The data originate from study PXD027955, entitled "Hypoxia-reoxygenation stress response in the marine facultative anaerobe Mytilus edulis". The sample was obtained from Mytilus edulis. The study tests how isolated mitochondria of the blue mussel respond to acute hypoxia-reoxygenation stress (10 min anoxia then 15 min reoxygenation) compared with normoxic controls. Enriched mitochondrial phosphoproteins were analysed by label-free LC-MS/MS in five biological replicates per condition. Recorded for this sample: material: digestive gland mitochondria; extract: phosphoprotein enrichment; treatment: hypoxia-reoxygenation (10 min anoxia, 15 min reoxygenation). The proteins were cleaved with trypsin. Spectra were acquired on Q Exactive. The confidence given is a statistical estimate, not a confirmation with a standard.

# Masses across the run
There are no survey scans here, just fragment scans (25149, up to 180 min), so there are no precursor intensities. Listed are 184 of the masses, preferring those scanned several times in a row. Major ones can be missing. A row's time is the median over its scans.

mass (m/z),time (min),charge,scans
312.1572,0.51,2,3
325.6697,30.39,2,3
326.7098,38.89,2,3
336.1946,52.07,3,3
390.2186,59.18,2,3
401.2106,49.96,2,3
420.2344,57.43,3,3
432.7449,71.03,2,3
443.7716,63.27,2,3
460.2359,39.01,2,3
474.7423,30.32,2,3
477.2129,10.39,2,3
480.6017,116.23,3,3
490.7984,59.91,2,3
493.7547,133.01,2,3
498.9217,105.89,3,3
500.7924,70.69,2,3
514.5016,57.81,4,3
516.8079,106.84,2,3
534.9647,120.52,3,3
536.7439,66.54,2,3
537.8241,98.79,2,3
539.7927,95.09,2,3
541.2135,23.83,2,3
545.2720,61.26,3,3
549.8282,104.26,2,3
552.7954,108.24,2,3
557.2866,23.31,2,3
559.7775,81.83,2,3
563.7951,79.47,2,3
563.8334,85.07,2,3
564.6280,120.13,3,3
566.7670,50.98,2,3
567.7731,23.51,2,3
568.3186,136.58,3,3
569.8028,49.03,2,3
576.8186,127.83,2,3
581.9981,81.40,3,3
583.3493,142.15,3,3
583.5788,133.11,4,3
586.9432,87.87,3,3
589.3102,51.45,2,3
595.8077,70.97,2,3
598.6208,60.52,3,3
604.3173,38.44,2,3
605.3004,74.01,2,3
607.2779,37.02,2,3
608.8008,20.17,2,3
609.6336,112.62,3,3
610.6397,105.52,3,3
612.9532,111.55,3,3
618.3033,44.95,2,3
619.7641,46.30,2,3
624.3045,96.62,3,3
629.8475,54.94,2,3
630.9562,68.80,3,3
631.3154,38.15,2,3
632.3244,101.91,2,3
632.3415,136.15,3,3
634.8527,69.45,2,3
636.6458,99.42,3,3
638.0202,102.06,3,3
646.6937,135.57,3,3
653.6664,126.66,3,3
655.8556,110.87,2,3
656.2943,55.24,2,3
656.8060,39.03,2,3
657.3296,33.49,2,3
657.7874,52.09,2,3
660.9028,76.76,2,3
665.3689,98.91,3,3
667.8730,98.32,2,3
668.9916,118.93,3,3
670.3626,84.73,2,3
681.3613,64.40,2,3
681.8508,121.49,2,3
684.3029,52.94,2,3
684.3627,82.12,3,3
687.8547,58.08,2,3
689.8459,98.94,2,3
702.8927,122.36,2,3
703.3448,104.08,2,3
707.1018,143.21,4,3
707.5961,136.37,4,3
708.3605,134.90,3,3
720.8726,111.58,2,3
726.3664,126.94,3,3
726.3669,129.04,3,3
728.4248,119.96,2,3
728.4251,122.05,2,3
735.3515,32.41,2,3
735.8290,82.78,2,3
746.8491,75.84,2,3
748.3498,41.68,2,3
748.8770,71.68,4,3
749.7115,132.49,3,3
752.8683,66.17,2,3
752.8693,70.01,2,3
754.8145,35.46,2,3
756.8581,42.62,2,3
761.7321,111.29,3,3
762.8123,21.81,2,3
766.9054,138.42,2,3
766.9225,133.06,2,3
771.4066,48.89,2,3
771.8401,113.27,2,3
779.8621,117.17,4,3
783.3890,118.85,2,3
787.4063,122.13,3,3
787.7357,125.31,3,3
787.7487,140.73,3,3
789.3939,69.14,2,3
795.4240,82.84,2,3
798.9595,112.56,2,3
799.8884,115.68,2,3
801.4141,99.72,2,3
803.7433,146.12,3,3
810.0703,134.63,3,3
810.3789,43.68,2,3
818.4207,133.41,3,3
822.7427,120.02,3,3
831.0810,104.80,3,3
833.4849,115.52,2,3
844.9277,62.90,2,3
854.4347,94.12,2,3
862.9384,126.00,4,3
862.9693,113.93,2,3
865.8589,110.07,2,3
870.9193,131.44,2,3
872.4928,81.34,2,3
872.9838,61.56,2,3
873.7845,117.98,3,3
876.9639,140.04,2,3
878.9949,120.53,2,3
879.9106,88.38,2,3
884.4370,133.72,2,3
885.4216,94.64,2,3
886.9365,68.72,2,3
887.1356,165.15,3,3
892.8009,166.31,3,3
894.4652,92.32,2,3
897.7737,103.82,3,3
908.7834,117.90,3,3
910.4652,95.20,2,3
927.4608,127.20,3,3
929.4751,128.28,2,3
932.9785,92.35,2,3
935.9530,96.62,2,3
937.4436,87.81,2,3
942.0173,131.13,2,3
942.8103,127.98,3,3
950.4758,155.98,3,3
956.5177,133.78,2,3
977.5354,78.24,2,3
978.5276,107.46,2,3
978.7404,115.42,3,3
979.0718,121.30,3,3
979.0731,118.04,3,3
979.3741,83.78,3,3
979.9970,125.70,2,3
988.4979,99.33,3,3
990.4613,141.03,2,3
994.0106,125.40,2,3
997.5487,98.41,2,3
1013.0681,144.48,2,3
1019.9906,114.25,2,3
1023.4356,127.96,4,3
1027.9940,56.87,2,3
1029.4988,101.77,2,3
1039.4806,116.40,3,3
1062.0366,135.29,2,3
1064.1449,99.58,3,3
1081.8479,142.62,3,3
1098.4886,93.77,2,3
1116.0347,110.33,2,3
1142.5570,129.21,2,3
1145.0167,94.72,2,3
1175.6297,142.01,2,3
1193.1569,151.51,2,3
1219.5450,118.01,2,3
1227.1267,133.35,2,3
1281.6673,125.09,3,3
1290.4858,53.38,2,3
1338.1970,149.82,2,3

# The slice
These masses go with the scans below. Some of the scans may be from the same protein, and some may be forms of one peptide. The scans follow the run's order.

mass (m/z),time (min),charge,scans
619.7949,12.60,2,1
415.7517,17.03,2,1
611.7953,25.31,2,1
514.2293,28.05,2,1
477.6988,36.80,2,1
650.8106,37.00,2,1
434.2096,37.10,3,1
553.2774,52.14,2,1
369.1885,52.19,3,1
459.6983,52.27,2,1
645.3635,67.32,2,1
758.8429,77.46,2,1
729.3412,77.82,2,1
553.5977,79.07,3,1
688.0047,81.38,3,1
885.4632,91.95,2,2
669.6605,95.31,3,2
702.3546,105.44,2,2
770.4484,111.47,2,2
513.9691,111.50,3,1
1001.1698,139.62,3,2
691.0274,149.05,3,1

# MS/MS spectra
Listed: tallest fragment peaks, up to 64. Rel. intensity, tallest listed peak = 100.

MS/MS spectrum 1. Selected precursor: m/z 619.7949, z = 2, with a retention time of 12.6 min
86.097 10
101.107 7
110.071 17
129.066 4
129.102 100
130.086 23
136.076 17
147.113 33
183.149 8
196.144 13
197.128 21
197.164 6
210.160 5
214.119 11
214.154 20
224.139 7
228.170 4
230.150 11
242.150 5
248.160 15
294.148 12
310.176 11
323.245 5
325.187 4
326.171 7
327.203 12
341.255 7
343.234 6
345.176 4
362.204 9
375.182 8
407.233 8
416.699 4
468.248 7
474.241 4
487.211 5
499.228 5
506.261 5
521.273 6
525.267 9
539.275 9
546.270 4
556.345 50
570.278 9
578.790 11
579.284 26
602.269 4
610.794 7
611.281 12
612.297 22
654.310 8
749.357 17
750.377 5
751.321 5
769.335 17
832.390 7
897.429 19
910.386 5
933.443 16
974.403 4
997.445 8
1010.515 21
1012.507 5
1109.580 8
Call: QLTM[+15.9949]HSYNTK
Estimated probability: 99%
Alternative assignments: none
Protein: Guanylate cyclase (MEDL_20073, A0A8S3RGD5)
Fragment ions: 86.097 is immonium L/I, 101.107 is immonium K, 110.071 is immonium H, 129.102 is y1-H2O, 130.086 is y1-NH3, 136.076 is immonium Y, 147.113 is y1, 214.154 is a2, 224.139 is b2-H2O, 230.150 is y2-H2O, 242.150 is b2, 248.160 is y2, 325.187 is b3-H2O, 326.171 is b3-NH3, 345.176 is y3-NH3, 362.204 is y3, 375.182 is y6(2+), 487.211 is b8-H2O(2+), 499.228 is y8(2+), 525.267 is y4, 610.794 is prec-H2O(2+), 611.281 is prec-NH3(2+), 612.297 is y5, 749.357 is y6, 832.390 is y7-CH4SO, 933.443 is y8-CH4SO, 974.403 is b8-NH3, 997.445 is y8
Looks chimeric with: KVIKDDAGTYK/2 at m/z 619.34, with 228.170 is b2, 310.176 is y2, 341.255 is b3, 468.248 is y4, 654.310 is y6, 769.335 is y7, 897.429 is y8, 1010.515 is y9, 1109.580 is y10

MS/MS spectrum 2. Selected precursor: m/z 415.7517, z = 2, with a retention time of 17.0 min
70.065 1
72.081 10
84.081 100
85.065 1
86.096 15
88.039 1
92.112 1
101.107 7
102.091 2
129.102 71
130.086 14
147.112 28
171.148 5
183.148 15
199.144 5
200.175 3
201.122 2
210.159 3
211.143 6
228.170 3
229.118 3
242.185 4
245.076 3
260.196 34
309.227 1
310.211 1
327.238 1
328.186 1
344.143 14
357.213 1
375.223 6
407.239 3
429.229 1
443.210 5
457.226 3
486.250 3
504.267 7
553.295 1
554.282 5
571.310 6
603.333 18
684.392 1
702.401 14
Call: KVVEDLK
Estimated probability: 99%
Alternative assignments: none
Protein: Guanylate cyclase (MEDL_20073, A0A8S3RGD5)
Fragment ions: 72.081 is immonium V, 84.081 is immonium K-NH3, 86.096 is immonium L/I, 88.039 is immonium D, 101.107 is a1, 129.102 is y1-H2O, 130.086 is y1-NH3, 147.112 is y1, 171.148 is int VV-CO, 199.144 is int VV, 200.175 is a2, 201.122 is int VE-CO, 210.159 is b2-H2O, 211.143 is b2-NH3, 228.170 is b2, 229.118 is int VE, 242.185 is y2-H2O, 245.076 is int ED, 260.196 is y2, 309.227 is b3-H2O, 310.211 is b3-NH3, 327.238 is b3, 328.186 is int VVE, 344.143 is int VED, 357.213 is y3-H2O, 375.223 is y3, 407.239 is prec-NH3(2+), 443.210 is int VVED, 457.226 is int VEDL, 486.250 is y4-H2O, 504.267 is y4, 553.295 is b5-H2O, 554.282 is b5-NH3, 571.310 is b5, 603.333 is y5, 684.392 is b6, 702.401 is y6

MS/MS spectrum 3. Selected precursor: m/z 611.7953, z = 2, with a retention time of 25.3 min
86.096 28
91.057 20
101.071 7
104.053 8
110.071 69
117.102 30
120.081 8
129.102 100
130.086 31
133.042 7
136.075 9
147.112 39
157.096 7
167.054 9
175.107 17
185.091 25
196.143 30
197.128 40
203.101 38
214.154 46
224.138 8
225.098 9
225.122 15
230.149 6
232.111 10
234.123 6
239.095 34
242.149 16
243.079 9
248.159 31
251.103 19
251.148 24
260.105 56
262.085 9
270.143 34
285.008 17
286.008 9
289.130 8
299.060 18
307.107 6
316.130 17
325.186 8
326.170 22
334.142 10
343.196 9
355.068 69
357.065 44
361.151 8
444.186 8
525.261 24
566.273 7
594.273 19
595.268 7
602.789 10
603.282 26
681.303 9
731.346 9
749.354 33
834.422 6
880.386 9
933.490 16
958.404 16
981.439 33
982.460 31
Against scan 1, the neutral mass is about 16.00 Da lighter. Shared peaks include that scan's b2, y1, y2, y4 and y6. Shifted by that mass: that scan's y8 to 981.439.
Call: QLTMHSYNTK
Estimated probability: 99%
Alternative assignments: none
Protein: Guanylate cyclase (MEDL_20073, A0A8S3RGD5)
Fragment ions: 86.096 is immonium L/I, 101.071 is a1, 104.053 is immonium M, 110.071 is immonium H, 129.102 is y1-H2O, 130.086 is y1-NH3, 136.075 is immonium Y, 147.112 is y1, 214.154 is a2, 224.138 is b2-H2O, 225.098 is int HS, 225.122 is b2-NH3, 230.149 is y2-H2O, 242.149 is b2, 248.159 is y2, 251.103 is int SY, 325.186 is b3-H2O, 326.170 is b3-NH3, 343.196 is b3, 525.261 is y4, 594.273 is b5-NH3, 595.268 is y5-NH3, 602.789 is prec-H2O(2+), 603.282 is prec-NH3(2+), 681.303 is b6-NH3, 731.346 is y6-H2O, 749.354 is y6, 880.386 is y7, 958.404 is b8-NH3, 981.439 is y8

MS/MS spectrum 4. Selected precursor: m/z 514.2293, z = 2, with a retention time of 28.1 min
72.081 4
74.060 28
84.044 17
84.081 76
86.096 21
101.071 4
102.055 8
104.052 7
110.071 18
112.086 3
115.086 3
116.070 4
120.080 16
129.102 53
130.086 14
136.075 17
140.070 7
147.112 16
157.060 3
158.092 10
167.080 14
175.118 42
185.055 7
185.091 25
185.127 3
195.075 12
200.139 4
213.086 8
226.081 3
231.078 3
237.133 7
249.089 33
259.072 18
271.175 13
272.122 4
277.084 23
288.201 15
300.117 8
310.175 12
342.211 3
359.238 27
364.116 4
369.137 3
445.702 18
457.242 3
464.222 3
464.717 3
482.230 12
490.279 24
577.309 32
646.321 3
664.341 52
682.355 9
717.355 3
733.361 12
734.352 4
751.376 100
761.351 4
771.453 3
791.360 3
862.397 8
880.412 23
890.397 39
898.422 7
Call: M[+15.9949]ESSSMALR
Estimated probability: 99%
Alternative assignments: none
Protein: Guanylate cyclase (MEDL_20073, A0A8S3RGD5)
Fragment ions: 84.044 is immonium E-H2O, 86.096 is immonium L/I, 102.055 is immonium E, 104.052 is immonium M, 112.086 is immonium R-NH3, 158.092 is y1-NH3, 175.118 is y1, 185.127 is int AL, 213.086 is b2-CH4SO, 249.089 is a2, 259.072 is b2-H2O, 271.175 is y2-NH3, 277.084 is b2, 288.201 is y2, 300.117 is b3-CH4SO, 342.211 is y3-NH3, 359.238 is y3, 364.116 is b3, 482.230 is prec-CH4SO(2+), 490.279 is y4, 577.309 is y5, 664.341 is y6, 733.361 is y7-H2O, 734.352 is y7-NH3, 751.376 is y7, 862.397 is y8-H2O, 880.412 is y8

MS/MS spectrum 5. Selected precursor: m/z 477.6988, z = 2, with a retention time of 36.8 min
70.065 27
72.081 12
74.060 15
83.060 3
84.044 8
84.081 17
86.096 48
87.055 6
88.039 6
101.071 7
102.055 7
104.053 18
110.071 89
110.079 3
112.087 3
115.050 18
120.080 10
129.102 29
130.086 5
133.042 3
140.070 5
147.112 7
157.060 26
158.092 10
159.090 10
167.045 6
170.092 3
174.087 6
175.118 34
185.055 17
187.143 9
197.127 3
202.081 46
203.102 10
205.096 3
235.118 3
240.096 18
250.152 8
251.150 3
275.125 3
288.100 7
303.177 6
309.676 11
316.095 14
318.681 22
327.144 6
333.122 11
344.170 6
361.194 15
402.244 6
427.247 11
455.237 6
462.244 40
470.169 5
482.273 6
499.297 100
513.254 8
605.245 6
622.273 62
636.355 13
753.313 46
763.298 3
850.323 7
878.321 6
Call: SNMC[+57.0215]TWR
Estimated probability: 99%
Alternative assignments: none
Protein: Guanylate cyclase (MEDL_20073, A0A8S3RGD5)
Fragment ions: 74.060 is immonium T, 87.055 is immonium N, 104.053 is immonium M, 112.087 is immonium R-NH3, 133.042 is immonium C(cam), 158.092 is y1-NH3, 159.090 is immonium W, 174.087 is a2, 175.118 is y1, 185.055 is b2-NH3, 202.081 is b2, 316.095 is b3-NH3, 333.122 is b3, 344.170 is y2-NH3, 361.194 is y2, 462.244 is y3, 605.245 is y4-NH3, 622.273 is y4, 753.313 is y5, 850.323 is y6-NH3

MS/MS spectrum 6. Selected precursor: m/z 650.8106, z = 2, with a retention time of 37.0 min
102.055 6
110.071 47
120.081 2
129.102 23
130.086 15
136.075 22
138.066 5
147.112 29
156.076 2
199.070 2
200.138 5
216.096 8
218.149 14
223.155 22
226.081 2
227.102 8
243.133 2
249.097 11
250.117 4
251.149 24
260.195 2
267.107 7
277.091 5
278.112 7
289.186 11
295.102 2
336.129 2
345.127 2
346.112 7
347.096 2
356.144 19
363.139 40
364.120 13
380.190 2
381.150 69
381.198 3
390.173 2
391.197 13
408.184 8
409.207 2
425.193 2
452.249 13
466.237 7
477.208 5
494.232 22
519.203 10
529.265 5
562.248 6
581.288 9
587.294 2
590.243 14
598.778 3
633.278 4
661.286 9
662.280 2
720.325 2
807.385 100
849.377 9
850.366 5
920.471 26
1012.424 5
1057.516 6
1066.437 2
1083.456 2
Call: NEHLPEEYAAK
Estimated probability: 99%
Alternative assignments: none
Protein: Guanylate cyclase (MEDL_20073, A0A8S3RGD5)
Fragment ions: 102.055 is immonium E, 110.071 is immonium H, 129.102 is y1-H2O, 130.086 is y1-NH3, 136.075 is immonium Y, 147.112 is y1, 200.138 is y2-H2O, 216.096 is a2, 218.149 is y2, 223.155 is int HL-CO, 226.081 is b2-H2O, 227.102 is int PE, 249.097 is int EH-H2O, 251.149 is int HL, 267.107 is int EH, 289.186 is y3, 356.144 is int PEE, 363.139 is b3-H2O, 364.120 is b3-NH3, 380.190 is int EHL, 381.150 is b3, 425.193 is b7(2+), 452.249 is y4, 466.237 is a4, 477.208 is b4-NH3, 494.232 is b4, 519.203 is int PEEY, 529.265 is y9(2+), 581.288 is y5, 590.243 is int PEEYA, 720.325 is b6, 807.385 is y7, 849.377 is b7, 920.471 is y8, 1012.424 is b8, 1057.516 is y9, 1066.437 is b9-NH3, 1083.456 is b9

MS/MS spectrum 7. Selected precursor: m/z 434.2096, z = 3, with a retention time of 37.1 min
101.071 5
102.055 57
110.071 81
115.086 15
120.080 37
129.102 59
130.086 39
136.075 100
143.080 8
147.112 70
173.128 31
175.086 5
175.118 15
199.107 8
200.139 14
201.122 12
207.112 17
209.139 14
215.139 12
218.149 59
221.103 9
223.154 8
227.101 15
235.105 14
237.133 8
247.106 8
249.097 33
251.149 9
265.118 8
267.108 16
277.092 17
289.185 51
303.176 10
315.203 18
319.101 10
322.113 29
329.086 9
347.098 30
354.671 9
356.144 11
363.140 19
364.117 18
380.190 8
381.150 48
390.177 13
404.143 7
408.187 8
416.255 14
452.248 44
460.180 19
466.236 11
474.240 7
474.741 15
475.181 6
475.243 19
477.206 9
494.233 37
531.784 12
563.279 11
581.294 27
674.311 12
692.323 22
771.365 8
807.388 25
The same neutral mass as scan 6, in a different charge state and at about the same time. Shared peaks include scan 6's b3, b4, y1, y2, y3, y4, y5 and y7.
Call: NEHLPEEYAAK
Estimated probability: 99%
Alternative assignments: none
Protein: Guanylate cyclase (MEDL_20073, A0A8S3RGD5)
Fragment ions: 102.055 is immonium E, 110.071 is immonium H, 115.086 is int AA-CO, 129.102 is y1-H2O, 130.086 is y1-NH3, 136.075 is immonium Y, 143.080 is int AA, 147.112 is y1, 199.107 is int PE-CO, 200.139 is y2-H2O, 201.122 is y2-NH3, 207.112 is int YA-CO, 218.149 is y2, 223.154 is int HL-CO, 227.101 is int PE, 235.105 is int YA, 249.097 is int EH-H2O, 251.149 is int HL, 267.108 is int EH, 289.185 is y3, 356.144 is int PEE, 363.140 is b3-H2O, 380.190 is int EHL, 381.150 is b3, 452.248 is y4, 466.236 is a4, 477.206 is b4-NH3, 494.233 is b4, 563.279 is y5-H2O, 581.294 is y5, 692.323 is y6-H2O, 807.388 is y7

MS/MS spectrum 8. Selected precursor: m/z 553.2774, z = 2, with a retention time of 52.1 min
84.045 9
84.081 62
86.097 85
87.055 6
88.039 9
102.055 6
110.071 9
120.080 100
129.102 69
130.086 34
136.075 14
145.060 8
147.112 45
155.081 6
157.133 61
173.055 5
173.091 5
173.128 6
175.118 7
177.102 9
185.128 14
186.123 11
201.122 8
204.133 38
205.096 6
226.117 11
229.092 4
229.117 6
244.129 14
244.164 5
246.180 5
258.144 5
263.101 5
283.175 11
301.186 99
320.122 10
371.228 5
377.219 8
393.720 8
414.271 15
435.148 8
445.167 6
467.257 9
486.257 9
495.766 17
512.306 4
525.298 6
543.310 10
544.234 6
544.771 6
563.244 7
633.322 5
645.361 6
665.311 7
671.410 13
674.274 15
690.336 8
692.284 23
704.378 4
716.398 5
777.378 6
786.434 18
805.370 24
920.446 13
Call: DGFDKELPGK
Estimated probability: 99%
Alternative assignments: none
Protein: Guanylate cyclase (MEDL_20073, A0A8S3RGD5)
Fragment ions: 84.045 is immonium E-H2O, 84.081 is immonium K-NH3, 86.097 is immonium L/I, 88.039 is a1, 102.055 is immonium E, 120.080 is immonium F, 129.102 is y1-H2O, 130.086 is y1-NH3, 145.060 is a2, 147.112 is y1, 155.081 is int PG, 173.055 is b2, 177.102 is int GF-CO, 186.123 is y2-H2O, 204.133 is y2, 205.096 is int GF, 244.129 is int DK, 258.144 is int KE, 263.101 is int FD, 283.175 is y3-H2O, 301.186 is y3, 320.122 is b3, 371.228 is int KEL, 393.720 is y7(2+), 414.271 is y4, 435.148 is b4, 467.257 is y8(2+), 486.257 is int DKEL, 495.766 is y9(2+), 525.298 is y5-H2O, 543.310 is y5, 544.771 is prec-NH3(2+), 563.244 is b5, 671.410 is y6, 674.274 is b6-H2O, 692.284 is b6, 777.378 is a7, 786.434 is y7, 805.370 is b7

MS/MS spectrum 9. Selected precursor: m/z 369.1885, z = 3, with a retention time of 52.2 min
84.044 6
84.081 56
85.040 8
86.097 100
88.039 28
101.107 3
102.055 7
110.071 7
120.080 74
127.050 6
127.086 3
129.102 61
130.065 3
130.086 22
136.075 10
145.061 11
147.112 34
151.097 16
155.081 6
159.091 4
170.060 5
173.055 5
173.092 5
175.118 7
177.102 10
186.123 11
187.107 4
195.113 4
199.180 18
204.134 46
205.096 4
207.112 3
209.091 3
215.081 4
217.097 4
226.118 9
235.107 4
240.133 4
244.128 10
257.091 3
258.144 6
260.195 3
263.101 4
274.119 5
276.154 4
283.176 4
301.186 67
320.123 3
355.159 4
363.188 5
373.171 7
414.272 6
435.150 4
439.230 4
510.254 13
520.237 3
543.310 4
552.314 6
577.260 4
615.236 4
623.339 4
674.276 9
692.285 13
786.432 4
Same neutral mass as scan 8, in a different charge state and at about the same time. The peaks in common include that scan's b4, b6, y1, y2, y3, y4, y5 and y7.
Call: DGFDKELPGK
Estimated probability: 99%
Alternative assignments: none
Protein: Guanylate cyclase (MEDL_20073, A0A8S3RGD5)
Fragment ions: 84.044 is immonium E-H2O, 84.081 is immonium K-NH3, 86.097 is immonium L/I, 88.039 is a1, 101.107 is immonium K, 102.055 is immonium E, 120.080 is immonium F, 127.086 is int PG-CO, 129.102 is y1-H2O, 130.086 is y1-NH3, 145.061 is a2, 147.112 is y1, 151.097 is y3(2+), 155.081 is int PG, 173.055 is b2, 177.102 is int GF-CO, 186.123 is y2-H2O, 187.107 is y2-NH3, 204.134 is y2, 205.096 is int GF, 235.107 is int FD-CO, 240.133 is int KE-H2O, 244.128 is int DK, 258.144 is int KE, 263.101 is int FD, 283.176 is y3-H2O, 301.186 is y3, 320.123 is b3, 355.159 is int DKE-H2O, 363.188 is prec-H2O(3+), 373.171 is int DKE, 414.272 is y4, 435.150 is b4, 520.237 is int FDKE, 543.310 is y5, 674.276 is b6-H2O, 692.285 is b6, 786.432 is y7

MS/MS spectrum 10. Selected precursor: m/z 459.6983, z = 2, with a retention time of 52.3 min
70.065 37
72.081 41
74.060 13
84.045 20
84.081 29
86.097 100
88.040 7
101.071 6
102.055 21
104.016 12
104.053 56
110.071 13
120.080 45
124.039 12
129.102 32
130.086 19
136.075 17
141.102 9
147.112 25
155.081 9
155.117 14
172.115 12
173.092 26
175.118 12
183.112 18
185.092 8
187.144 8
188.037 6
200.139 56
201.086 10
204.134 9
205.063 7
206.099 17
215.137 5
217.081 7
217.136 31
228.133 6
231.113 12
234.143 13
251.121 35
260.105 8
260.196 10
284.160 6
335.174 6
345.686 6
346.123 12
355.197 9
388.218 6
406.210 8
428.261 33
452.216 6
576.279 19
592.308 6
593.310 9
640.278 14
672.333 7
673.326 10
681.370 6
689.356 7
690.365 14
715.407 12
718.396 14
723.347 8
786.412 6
Call: MFGMAM[+15.9949]SK
Estimated probability: 95%
Alternative assignments: none
Protein: Guanylate cyclase (MEDL_20073, A0A8S3RGD5)
Fragment ions: 84.081 is immonium K-NH3, 104.053 is immonium M, 120.080 is immonium F, 129.102 is y1-H2O, 130.086 is y1-NH3, 147.112 is y1, 234.143 is y2, 251.121 is a2, 388.218 is y4-CH4SO, 452.216 is y4, 576.279 is y6-CH4SO, 640.278 is y6, 723.347 is y7-CH4SO

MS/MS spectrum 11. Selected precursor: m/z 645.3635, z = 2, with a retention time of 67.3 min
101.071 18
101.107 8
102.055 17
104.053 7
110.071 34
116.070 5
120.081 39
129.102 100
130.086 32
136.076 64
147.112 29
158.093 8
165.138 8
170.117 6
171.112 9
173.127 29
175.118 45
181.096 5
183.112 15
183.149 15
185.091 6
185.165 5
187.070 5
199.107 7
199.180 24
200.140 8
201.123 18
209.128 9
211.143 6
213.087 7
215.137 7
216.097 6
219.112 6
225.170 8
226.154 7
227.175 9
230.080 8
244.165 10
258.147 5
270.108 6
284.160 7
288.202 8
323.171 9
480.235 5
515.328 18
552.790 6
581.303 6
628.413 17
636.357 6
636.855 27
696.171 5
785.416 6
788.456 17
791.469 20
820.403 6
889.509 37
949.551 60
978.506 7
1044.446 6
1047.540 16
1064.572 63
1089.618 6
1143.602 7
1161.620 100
Call: KPDGTYIINLR
Estimated probability: 99%
Alternative assignments: none
Protein: Small ribosomal subunit protein uS2 (MEDL_14348, A0A8S3QVR3)
Fragment ions: 101.107 is a1, 136.076 is immonium Y, 158.093 is y1-NH3, 175.118 is y1, 185.091 is int PD-CO, 199.180 is int II-CO, 209.128 is b2-NH3, 213.087 is int PD, 226.154 is b2, 227.175 is int II, 270.108 is int PDG, 288.202 is y2, 323.171 is b3-H2O, 515.328 is y4, 628.413 is y5, 636.357 is prec-H2O(2+), 636.855 is prec-NH3(2+), 791.469 is y6, 949.551 is y8, 1047.540 is y9-NH3, 1064.572 is y9, 1143.602 is y10-H2O, 1161.620 is y10

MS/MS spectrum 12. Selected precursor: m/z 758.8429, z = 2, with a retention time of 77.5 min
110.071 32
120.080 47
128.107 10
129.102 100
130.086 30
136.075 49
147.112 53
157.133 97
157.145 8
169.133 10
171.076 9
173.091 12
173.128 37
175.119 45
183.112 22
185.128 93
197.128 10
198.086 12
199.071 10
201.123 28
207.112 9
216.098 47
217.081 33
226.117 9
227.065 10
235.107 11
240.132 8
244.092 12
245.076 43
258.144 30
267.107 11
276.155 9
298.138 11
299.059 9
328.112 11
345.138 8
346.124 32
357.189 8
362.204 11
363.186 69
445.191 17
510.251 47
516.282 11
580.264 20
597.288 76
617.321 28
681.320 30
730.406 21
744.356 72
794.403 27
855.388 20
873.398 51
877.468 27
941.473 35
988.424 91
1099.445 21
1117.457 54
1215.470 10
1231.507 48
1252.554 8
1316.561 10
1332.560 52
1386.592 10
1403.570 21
Call: IATNEDEFSFSEK
Estimated probability: 99%
Alternative assignments: none
Protein: Guanylate cyclase (MEDL_20073, A0A8S3RGD5)
Fragment ions: 120.080 is immonium F, 129.102 is y1-H2O, 130.086 is y1-NH3, 147.112 is y1, 157.133 is a2, 173.091 is int AT, 185.128 is b2, 198.086 is int TN-H2O, 199.071 is int SE-H2O, 207.112 is int FS-CO, 216.098 is int TN, 217.081 is int SE, 227.065 is int ED-H2O, 235.107 is int FS, 244.092 is int NE, 245.076 is int ED, 258.144 is y2-H2O, 276.155 is y2, 345.138 is int TNE, 363.186 is y3, 510.251 is y4, 580.264 is y5-NH3, 597.288 is y5, 744.356 is y6, 855.388 is y7-H2O, 873.398 is y7, 988.424 is y8, 1099.445 is y9-H2O, 1117.457 is y9, 1231.507 is y10, 1332.560 is y11, 1403.570 is y12

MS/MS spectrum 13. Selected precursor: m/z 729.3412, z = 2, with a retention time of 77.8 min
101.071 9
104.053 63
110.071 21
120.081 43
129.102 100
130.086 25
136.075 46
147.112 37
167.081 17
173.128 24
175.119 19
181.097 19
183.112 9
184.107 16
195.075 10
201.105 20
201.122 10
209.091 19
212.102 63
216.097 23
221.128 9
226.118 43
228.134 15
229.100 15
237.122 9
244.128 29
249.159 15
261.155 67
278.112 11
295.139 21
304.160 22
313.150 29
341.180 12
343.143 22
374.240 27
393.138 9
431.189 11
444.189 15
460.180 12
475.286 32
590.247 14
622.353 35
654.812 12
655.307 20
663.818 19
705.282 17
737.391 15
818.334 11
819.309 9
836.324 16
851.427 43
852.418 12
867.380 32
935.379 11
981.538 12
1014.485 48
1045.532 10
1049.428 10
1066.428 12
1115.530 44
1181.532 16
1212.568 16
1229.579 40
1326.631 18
Call: MPNTYNDFTLNK
Estimated probability: 99%
Alternative assignments: none
Protein: Guanylate cyclase (MEDL_20073, A0A8S3RGD5)
Fragment ions: 104.053 is immonium M, 120.081 is immonium F, 129.102 is y1-H2O, 130.086 is y1-NH3, 136.075 is immonium Y, 147.112 is y1, 184.107 is int PN-CO, 201.105 is a2, 212.102 is int PN, 216.097 is int NT, 228.134 is int LN, 229.100 is b2, 244.128 is y2-NH3, 261.155 is y2, 278.112 is int YN, 295.139 is int PNT-H2O, 313.150 is int PNT, 343.143 is b3, 374.240 is y3, 393.138 is int YND, 444.189 is b4, 475.286 is y4, 622.353 is y5, 654.812 is y11-H2O(2+), 655.307 is y11-NH3(2+), 663.818 is y11(2+), 705.282 is int PNTYND, 836.324 is b7, 851.427 is y7, 1014.485 is y8, 1066.428 is b9-H2O, 1115.530 is y9, 1229.579 is y10, 1326.631 is y11

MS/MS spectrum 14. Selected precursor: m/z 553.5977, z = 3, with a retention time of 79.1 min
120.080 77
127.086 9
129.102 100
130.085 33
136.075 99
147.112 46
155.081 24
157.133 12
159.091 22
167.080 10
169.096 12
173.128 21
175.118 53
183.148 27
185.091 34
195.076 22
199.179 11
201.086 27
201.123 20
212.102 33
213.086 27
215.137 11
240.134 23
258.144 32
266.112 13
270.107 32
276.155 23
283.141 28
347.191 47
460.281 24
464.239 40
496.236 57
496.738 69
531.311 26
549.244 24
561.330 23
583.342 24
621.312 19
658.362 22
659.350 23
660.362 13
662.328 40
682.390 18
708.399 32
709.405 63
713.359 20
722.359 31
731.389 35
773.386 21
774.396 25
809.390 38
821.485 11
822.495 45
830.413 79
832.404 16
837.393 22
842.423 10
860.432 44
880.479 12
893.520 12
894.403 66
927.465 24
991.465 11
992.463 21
Call: DPEEAEKEAEAIAEK
Estimated probability: 99%
Alternative assignments: none
Protein: Small ribosomal subunit protein uS2 (MEDL_14348, A0A8S3QVR3)
Fragment ions: 129.102 is y1-H2O, 130.085 is y1-NH3, 147.112 is y1, 185.091 is a2, 195.076 is b2-H2O, 213.086 is b2, 258.144 is y2-H2O, 276.155 is y2, 347.191 is y3, 531.311 is y5, 731.389 is y7, 842.423 is y8-H2O, 860.432 is y8
Looks chimeric with: NPAIFTAITR/2 at m/z 552.32, with 175.118 is y1, 212.102 is b2, 283.141 is b3, 561.330 is y5, 708.399 is y6, 821.485 is y7

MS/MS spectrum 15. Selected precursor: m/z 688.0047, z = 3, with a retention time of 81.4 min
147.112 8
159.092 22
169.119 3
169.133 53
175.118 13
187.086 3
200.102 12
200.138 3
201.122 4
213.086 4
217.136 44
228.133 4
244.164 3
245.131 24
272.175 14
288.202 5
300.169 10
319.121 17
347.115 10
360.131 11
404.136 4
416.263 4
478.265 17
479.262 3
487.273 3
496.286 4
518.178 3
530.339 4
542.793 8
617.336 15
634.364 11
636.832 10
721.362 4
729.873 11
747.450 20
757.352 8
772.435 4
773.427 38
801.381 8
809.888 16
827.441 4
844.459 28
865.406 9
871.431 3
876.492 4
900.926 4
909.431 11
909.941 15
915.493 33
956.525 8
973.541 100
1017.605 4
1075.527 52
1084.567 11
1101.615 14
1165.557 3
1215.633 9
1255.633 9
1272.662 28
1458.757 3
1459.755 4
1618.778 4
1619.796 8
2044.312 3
Call: LMAQC[+57.0215]WGNQPELRPSFK
Estimated probability: 99%
Alternative assignments: none
Protein: Guanylate cyclase (MEDL_20073, A0A8S3RGD5)
Fragment ions: 147.112 is y1, 159.092 is immonium W, 200.102 is int AQ, 217.136 is a2, 245.131 is b2, 319.121 is int C[+57.0215]W-CO, 347.115 is int C[+57.0215]W, 360.131 is int AQC[+57.0215], 404.136 is int C[+57.0215]WG, 478.265 is y4, 487.273 is y8(2+), 496.286 is int PELR, 518.178 is int C[+57.0215]WGN, 542.793 is y9-NH3(2+), 617.336 is y5-NH3, 634.364 is y5, 636.832 is y11(2+), 721.362 is y12-NH3(2+), 729.873 is y12(2+), 747.450 is y6, 801.381 is y13-NH3(2+), 809.888 is y13(2+), 865.406 is y14-NH3(2+), 876.492 is y7, 900.926 is y15-NH3(2+), 909.431 is y15(2+), 956.525 is y8-NH3, 973.541 is y8, 1084.567 is y9-NH3, 1101.615 is y9, 1215.633 is y10, 1255.633 is y11-NH3, 1272.662 is y11, 1458.757 is y12, 1459.755 is y12 iso1, 1618.778 is y13

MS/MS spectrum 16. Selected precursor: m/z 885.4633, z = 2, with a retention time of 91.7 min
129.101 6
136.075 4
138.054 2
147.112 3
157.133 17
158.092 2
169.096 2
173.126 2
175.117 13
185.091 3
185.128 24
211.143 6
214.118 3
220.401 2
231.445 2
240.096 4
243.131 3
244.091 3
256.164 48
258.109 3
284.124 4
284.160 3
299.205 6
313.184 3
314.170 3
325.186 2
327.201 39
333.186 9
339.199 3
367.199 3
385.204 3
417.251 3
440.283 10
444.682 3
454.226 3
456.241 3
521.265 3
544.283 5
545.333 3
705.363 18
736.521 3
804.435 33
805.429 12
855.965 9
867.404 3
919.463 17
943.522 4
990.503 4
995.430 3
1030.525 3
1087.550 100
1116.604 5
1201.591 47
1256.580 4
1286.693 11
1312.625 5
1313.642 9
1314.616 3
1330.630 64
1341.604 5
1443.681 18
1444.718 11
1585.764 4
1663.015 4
Call: AIAAIENPADVC[+57.0215]VISAR
Estimated probability: 99%
Alternative assignments: none
Protein: Small ribosomal subunit protein uS2 (MEDL_14348, A0A8S3QVR3)
Fragment ions: 157.133 is a2, 158.092 is y1-NH3, 169.096 is int PA, 175.117 is y1, 185.128 is b2, 243.131 is int IE, 244.091 is int EN, 256.164 is b3, 284.124 is int PAD, 299.205 is a4, 314.170 is int AIE, 327.201 is b4, 333.186 is y3, 385.204 is int AAIE, 440.283 is b5, 454.226 is int IENP, 544.283 is y10(2+), 545.333 is y5, 705.363 is y6, 804.435 is y7, 919.463 is y8, 990.503 is y9, 1087.550 is y10, 1201.591 is y11, 1312.625 is y12-H2O, 1330.630 is y12

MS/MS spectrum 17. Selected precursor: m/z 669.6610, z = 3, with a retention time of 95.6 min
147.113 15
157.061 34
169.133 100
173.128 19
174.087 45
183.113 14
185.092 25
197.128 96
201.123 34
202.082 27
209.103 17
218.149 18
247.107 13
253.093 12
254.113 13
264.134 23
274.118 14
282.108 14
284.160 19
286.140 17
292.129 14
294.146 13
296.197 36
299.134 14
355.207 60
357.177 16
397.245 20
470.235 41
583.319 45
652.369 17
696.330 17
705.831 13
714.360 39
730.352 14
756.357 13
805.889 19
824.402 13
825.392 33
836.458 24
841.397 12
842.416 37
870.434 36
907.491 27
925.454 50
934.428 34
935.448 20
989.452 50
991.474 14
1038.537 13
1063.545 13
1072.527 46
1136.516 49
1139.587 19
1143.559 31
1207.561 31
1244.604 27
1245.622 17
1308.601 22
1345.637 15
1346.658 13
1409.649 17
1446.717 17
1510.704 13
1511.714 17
Call: NSPVVTTTAFM[+15.9949]QMLDHAK
Estimated probability: 99%
Alternative assignments: none
Protein: Guanylate cyclase (MEDL_20073, A0A8S3RGD5)
Fragment ions: 147.113 is y1, 174.087 is a2, 201.123 is y2-NH3, 202.082 is b2, 218.149 is y2, 282.108 is b3-NH3, 284.160 is int SPV, 296.197 is int PVV, 299.134 is b3, 355.207 is y3, 397.245 is int PVVT, 470.235 is y4, 583.319 is y5, 696.330 is y12-H2O(2+), 714.360 is y6, 824.402 is y7-H2O, 825.392 is y7-NH3, 842.416 is y7, 925.454 is y8-CH4SO, 989.452 is y8, 1072.527 is y9-CH4SO, 1136.516 is y9, 1143.559 is y10-CH4SO, 1207.561 is y10, 1244.604 is y11-CH4SO, 1308.601 is y11, 1409.649 is y12, 1510.704 is y13, 1511.714 is y13 iso1

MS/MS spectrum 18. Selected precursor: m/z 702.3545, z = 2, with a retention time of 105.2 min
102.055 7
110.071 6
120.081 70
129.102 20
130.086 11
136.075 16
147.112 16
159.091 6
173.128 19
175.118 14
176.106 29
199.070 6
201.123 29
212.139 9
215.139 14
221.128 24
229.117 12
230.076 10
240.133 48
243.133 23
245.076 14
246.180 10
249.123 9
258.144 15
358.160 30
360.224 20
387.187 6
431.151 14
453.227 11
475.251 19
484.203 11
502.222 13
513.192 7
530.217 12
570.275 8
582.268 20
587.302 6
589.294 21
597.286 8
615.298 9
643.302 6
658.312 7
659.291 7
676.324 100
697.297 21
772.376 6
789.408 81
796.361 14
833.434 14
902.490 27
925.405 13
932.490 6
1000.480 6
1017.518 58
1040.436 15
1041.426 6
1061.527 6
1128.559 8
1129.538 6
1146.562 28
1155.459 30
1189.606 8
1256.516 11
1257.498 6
Call: GSLEDLLSNDNVK
Estimated probability: 99%
Alternative assignments: none
Protein: Guanylate cyclase (MEDL_20073, A0A8S3RGD5)
Fragment ions: 102.055 is immonium E, 129.102 is y1-H2O, 130.086 is y1-NH3, 147.112 is y1, 173.128 is int SL-CO, 201.123 is int SL, 215.139 is int LE-CO, 229.117 is int DL, 230.076 is int ND, 240.133 is b3-H2O, 243.133 is int LE, 245.076 is int ED, 246.180 is y2, 258.144 is b3, 358.160 is int LED, 360.224 is y3, 387.187 is b4, 431.151 is int SNDN, 475.251 is y4, 484.203 is b5-H2O, 587.302 is a6, 589.294 is y5, 597.286 is b6-H2O, 615.298 is b6, 658.312 is y6-H2O, 659.291 is y6-NH3, 676.324 is y6, 772.376 is y7-NH3, 789.408 is y7, 902.490 is y8, 1017.518 is y9, 1128.559 is y10-H2O, 1129.538 is y10-NH3, 1146.562 is y10

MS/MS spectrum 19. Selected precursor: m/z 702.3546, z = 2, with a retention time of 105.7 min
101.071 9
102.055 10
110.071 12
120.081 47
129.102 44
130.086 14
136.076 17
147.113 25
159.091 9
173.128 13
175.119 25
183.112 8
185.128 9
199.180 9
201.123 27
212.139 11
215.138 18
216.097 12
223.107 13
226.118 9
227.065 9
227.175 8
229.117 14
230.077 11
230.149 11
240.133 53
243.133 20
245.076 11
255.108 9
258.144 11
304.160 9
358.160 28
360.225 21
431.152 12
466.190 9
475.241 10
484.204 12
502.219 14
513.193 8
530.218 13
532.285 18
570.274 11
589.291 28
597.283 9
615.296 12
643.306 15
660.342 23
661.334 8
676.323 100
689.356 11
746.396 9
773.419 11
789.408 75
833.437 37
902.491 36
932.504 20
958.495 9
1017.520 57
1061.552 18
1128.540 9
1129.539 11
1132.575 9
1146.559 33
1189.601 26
Same precursor as scan 18. The peaks in common include that scan's y1, y3, y5, y6, y7, y8, y9 and y10.
Call: GSLEDLLSNDNVK
Estimated probability: 99%
Alternative assignments: none
Protein: Guanylate cyclase (MEDL_20073, A0A8S3RGD5)
Fragment ions: 102.055 is immonium E, 129.102 is y1-H2O, 130.086 is y1-NH3, 147.113 is y1, 173.128 is int SL-CO, 183.112 is int SL-H2O, 199.180 is int LL-CO, 201.123 is int SL, 215.138 is int LE-CO, 227.065 is int ED-H2O, 227.175 is int LL, 229.117 is int DL, 230.077 is int ND, 230.149 is a3, 240.133 is b3-H2O, 243.133 is int LE, 245.076 is int ED, 258.144 is b3, 358.160 is int LED, 360.225 is y3, 431.152 is int SNDN, 484.204 is b5-H2O, 589.291 is y5, 597.283 is b6-H2O, 615.296 is b6, 676.323 is y6, 789.408 is y7, 902.491 is y8, 1017.520 is y9, 1128.540 is y10-H2O, 1129.539 is y10-NH3, 1146.559 is y10

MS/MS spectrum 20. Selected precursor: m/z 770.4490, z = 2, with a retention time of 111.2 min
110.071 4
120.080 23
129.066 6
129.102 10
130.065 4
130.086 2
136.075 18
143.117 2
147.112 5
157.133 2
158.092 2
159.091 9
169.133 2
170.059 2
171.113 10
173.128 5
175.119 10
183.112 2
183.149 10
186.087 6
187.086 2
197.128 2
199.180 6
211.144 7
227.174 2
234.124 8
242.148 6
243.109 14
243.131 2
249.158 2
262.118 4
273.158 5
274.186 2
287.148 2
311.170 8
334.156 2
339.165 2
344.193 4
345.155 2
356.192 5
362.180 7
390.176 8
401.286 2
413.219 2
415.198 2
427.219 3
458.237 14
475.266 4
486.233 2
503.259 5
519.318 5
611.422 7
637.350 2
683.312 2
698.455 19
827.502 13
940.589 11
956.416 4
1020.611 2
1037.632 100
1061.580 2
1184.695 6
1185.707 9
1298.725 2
Call: IGANFPIESPIIIR
Estimated probability: 99%
Alternative assignments: none
Protein: Guanylate cyclase (MEDL_20073, A0A8S3RGD5)
Fragment ions: 120.080 is immonium F, 129.066 is int GA, 143.117 is a2, 158.092 is y1-NH3, 171.113 is b2, 175.119 is y1, 183.149 is int PI-CO, 186.087 is int AN, 199.180 is int II-CO, 211.144 is int PI, 227.174 is int II, 234.124 is int NF-CO, 242.148 is b3, 243.109 is int GAN, 243.131 is int IE, 262.118 is int NF, 339.165 is b4-NH3, 356.192 is b4, 390.176 is int GANF, 401.286 is y3, 427.219 is int PIES, 475.266 is a5, 486.233 is b5-NH3, 503.259 is b5, 519.318 is y9(2+), 611.422 is y5, 637.350 is int PIESPI, 698.455 is y6, 827.502 is y7, 940.589 is y8, 1020.611 is y9-NH3, 1037.632 is y9, 1184.695 is y10, 1185.707 is y10 iso1, 1298.725 is y11

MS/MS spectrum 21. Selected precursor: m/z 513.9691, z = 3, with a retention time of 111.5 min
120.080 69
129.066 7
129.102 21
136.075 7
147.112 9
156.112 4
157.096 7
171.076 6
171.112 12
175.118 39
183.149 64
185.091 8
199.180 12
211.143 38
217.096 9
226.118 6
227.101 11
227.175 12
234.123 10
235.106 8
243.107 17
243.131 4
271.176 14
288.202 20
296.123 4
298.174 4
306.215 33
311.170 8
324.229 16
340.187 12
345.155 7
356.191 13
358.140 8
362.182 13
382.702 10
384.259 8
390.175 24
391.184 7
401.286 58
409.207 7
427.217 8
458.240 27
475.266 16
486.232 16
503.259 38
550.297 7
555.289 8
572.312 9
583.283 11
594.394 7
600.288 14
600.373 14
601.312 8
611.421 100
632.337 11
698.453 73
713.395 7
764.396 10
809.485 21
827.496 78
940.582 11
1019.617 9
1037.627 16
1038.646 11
The same neutral mass as scan 20, in a different charge state and at about the same time. Shared peaks include that scan's b5, y1, y3, y5, y6, y7, y8 and y9.
Call: IGANFPIESPIIIR
Estimated probability: 99%
Alternative assignments: none
Protein: Guanylate cyclase (MEDL_20073, A0A8S3RGD5)
Fragment ions: 120.080 is immonium F, 129.066 is int GA, 157.096 is int SP-CO, 171.112 is b2, 175.118 is y1, 183.149 is int PI-CO, 185.091 is int SP, 199.180 is int II-CO, 211.143 is int PI, 227.175 is int II, 243.107 is int GAN, 243.131 is int IE, 271.176 is y2-NH3, 288.202 is y2, 298.174 is int SPI, 306.215 is y5(2+), 324.229 is int PII, 340.187 is int PIE, 356.191 is b4, 384.259 is y3-NH3, 390.175 is int GANF, 401.286 is y3, 427.217 is int PIES, 475.266 is a5, 486.232 is b5-NH3, 503.259 is b5, 583.283 is b6-NH3, 594.394 is y5-NH3, 611.421 is y5, 698.453 is y6, 713.395 is b7, 809.485 is y7-H2O, 827.496 is y7, 940.582 is y8, 1019.617 is y9-H2O, 1037.627 is y9

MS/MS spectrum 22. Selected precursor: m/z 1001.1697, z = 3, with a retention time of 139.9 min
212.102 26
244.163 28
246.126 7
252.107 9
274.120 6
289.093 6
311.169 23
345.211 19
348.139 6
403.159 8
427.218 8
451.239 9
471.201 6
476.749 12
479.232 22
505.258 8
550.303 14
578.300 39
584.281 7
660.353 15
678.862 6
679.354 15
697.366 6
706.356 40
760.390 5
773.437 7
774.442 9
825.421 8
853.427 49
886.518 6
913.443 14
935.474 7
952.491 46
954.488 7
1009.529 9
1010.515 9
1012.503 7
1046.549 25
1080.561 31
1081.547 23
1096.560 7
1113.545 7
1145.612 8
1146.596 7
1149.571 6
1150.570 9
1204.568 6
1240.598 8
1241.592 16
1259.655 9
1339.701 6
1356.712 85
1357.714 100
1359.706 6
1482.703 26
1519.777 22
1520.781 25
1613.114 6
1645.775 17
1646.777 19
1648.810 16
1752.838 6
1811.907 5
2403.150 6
Call: HNNLVQFVGAC[+57.0215]LEYPNVC[+57.0215]LLSEVTPK
Estimated probability: 99%
Alternative assignments: none
Protein: Guanylate cyclase (MEDL_20073, A0A8S3RGD5)
Fragment ions: 212.102 is int PN, 244.163 is y2, 246.126 is int C[+57.0215]L-CO, 252.107 is b2, 274.120 is int C[+57.0215]L, 289.093 is int GAC[+57.0215], 311.169 is int PNV, 345.211 is y3, 348.139 is b3-H2O, 427.218 is b7(2+), 451.239 is a4, 471.201 is int PNVC[+57.0215], 476.749 is b8(2+), 479.232 is b4, 505.258 is b9(2+), 550.303 is a5, 578.300 is b5, 584.281 is int PNVC[+57.0215]L, 660.353 is y6, 678.862 is y12(2+), 697.366 is int PNVC[+57.0215]LL, 706.356 is b6, 760.390 is y13(2+), 773.437 is y7, 853.427 is b7, 886.518 is y8, 935.474 is b8-NH3, 952.491 is b8, 1009.529 is b9, 1046.549 is y9, 1080.561 is b10, 1145.612 is y10, 1240.598 is b11, 1259.655 is y11, 1339.701 is y12-NH3, 1356.712 is y12, 1357.714 is y12 iso1, 1482.703 is b13, 1519.777 is y13, 1520.781 is y13 iso1, 1645.775 is b14, 1646.777 is b14 iso1, 1648.810 is y14

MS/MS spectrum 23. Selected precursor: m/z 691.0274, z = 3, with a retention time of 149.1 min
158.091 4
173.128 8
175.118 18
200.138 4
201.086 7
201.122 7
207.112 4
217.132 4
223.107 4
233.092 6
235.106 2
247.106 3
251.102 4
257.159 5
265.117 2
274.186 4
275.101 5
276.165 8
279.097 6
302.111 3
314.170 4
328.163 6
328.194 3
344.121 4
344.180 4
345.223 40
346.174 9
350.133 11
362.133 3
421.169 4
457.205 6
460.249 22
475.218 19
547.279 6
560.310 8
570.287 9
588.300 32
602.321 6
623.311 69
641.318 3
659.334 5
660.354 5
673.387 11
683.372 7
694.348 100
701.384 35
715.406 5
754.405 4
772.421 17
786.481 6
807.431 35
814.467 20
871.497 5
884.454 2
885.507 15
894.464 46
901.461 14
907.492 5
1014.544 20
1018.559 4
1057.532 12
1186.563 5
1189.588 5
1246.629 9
Call: LPFTEILAEYSLAYDAVR
Estimated probability: 99%
Alternative assignments: none
Protein: Guanylate cyclase (MEDL_20073, A0A8S3RGD5)
Fragment ions: 158.091 is y1-NH3, 173.128 is int SL-CO, 175.118 is y1, 201.086 is int AE, 201.122 is int SL, 207.112 is int AY-CO, 223.107 is int YS-CO, 233.092 is int YS-H2O, 235.106 is int AY, 251.102 is int YS, 257.159 is y2-NH3, 274.186 is y2, 279.097 is int YD, 314.170 is int LAE, 328.163 is int PFT-H2O, 328.194 is y3-NH3, 344.180 is int TEI, 345.223 is y3, 346.174 is int PFT, 350.133 is int AYD, 421.169 is int AYDA, 460.249 is y4, 475.218 is int PFTE, 570.287 is b5-H2O, 588.300 is b5, 623.311 is y5, 673.387 is a6, 683.372 is b6-H2O, 694.348 is y6, 701.384 is b6, 807.431 is y7, 814.467 is b7, 885.507 is b8, 894.464 is y8, 1014.544 is b9, 1057.532 is y9, 1186.563 is y10, 1246.629 is b11-H2O

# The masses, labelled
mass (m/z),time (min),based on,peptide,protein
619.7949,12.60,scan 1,QLTM[+15.9949]HSYNTK,Guanylate cyclase (A0A8S3RGD5)
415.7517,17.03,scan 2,KVVEDLK,Guanylate cyclase (A0A8S3RGD5)
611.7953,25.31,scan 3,QLTMHSYNTK,Guanylate cyclase (A0A8S3RGD5)
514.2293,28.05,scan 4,M[+15.9949]ESSSMALR,Guanylate cyclase (A0A8S3RGD5)
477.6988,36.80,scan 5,SNMC[+57.0215]TWR,Guanylate cyclase (A0A8S3RGD5)
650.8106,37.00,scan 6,NEHLPEEYAAK,Guanylate cyclase (A0A8S3RGD5)
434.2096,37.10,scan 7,NEHLPEEYAAK,Guanylate cyclase (A0A8S3RGD5)
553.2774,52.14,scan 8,DGFDKELPGK,Guanylate cyclase (A0A8S3RGD5)
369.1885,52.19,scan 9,DGFDKELPGK,Guanylate cyclase (A0A8S3RGD5)
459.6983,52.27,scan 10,MFGMAM[+15.9949]SK,Guanylate cyclase (A0A8S3RGD5)
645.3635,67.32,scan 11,KPDGTYIINLR,Small ribosomal subunit protein uS2 (A0A8S3QVR3)
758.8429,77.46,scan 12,IATNEDEFSFSEK,Guanylate cyclase (A0A8S3RGD5)
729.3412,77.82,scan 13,MPNTYNDFTLNK,Guanylate cyclase (A0A8S3RGD5)
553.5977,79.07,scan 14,DPEEAEKEAEAIAEK,Small ribosomal subunit protein uS2 (A0A8S3QVR3)
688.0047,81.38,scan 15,LMAQC[+57.0215]WGNQPELRPSFK,Guanylate cyclase (A0A8S3RGD5)
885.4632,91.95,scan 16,AIAAIENPADVC[+57.0215]VISAR,Small ribosomal subunit protein uS2 (A0A8S3QVR3)
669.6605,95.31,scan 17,NSPVVTTTAFM[+15.9949]QMLDHAK,Guanylate cyclase (A0A8S3RGD5)
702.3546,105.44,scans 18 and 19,GSLEDLLSNDNVK,Guanylate cyclase (A0A8S3RGD5)
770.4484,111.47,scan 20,IGANFPIESPIIIR,Guanylate cyclase (A0A8S3RGD5)
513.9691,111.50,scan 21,IGANFPIESPIIIR,Guanylate cyclase (A0A8S3RGD5)
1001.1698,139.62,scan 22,HNNLVQFVGAC[+57.0215]LEYPNVC[+57.0215]LLSEVTPK,Guanylate cyclase (A0A8S3RGD5)
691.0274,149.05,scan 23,LPFTEILAEYSLAYDAVR,Guanylate cyclase (A0A8S3RGD5)

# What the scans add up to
- Scans 1, 2, 3, 4, 5, 6, 7, 8, 9, 10, 12, 13, 15, 17, 18, 19, 20, 21, 22 and 23: 15 peptides of Guanylate cyclase (MEDL_20073, A0A8S3RGD5). These scans cover residues 327-338, 394-407, 460-487, 521-533, 723-748, 1079-1085, 1118-1156, 1324-1334, 1340-1356, 1416-1422, 1565-1573 and 1615-1624 of its 1636 residues.
- Scans 11, 14 and 16: 3 peptides of Small ribosomal subunit protein uS2 (MEDL_14348, A0A8S3QVR3). These scans cover residues 9-19, 31-47 and 173-187 of its 273 residues.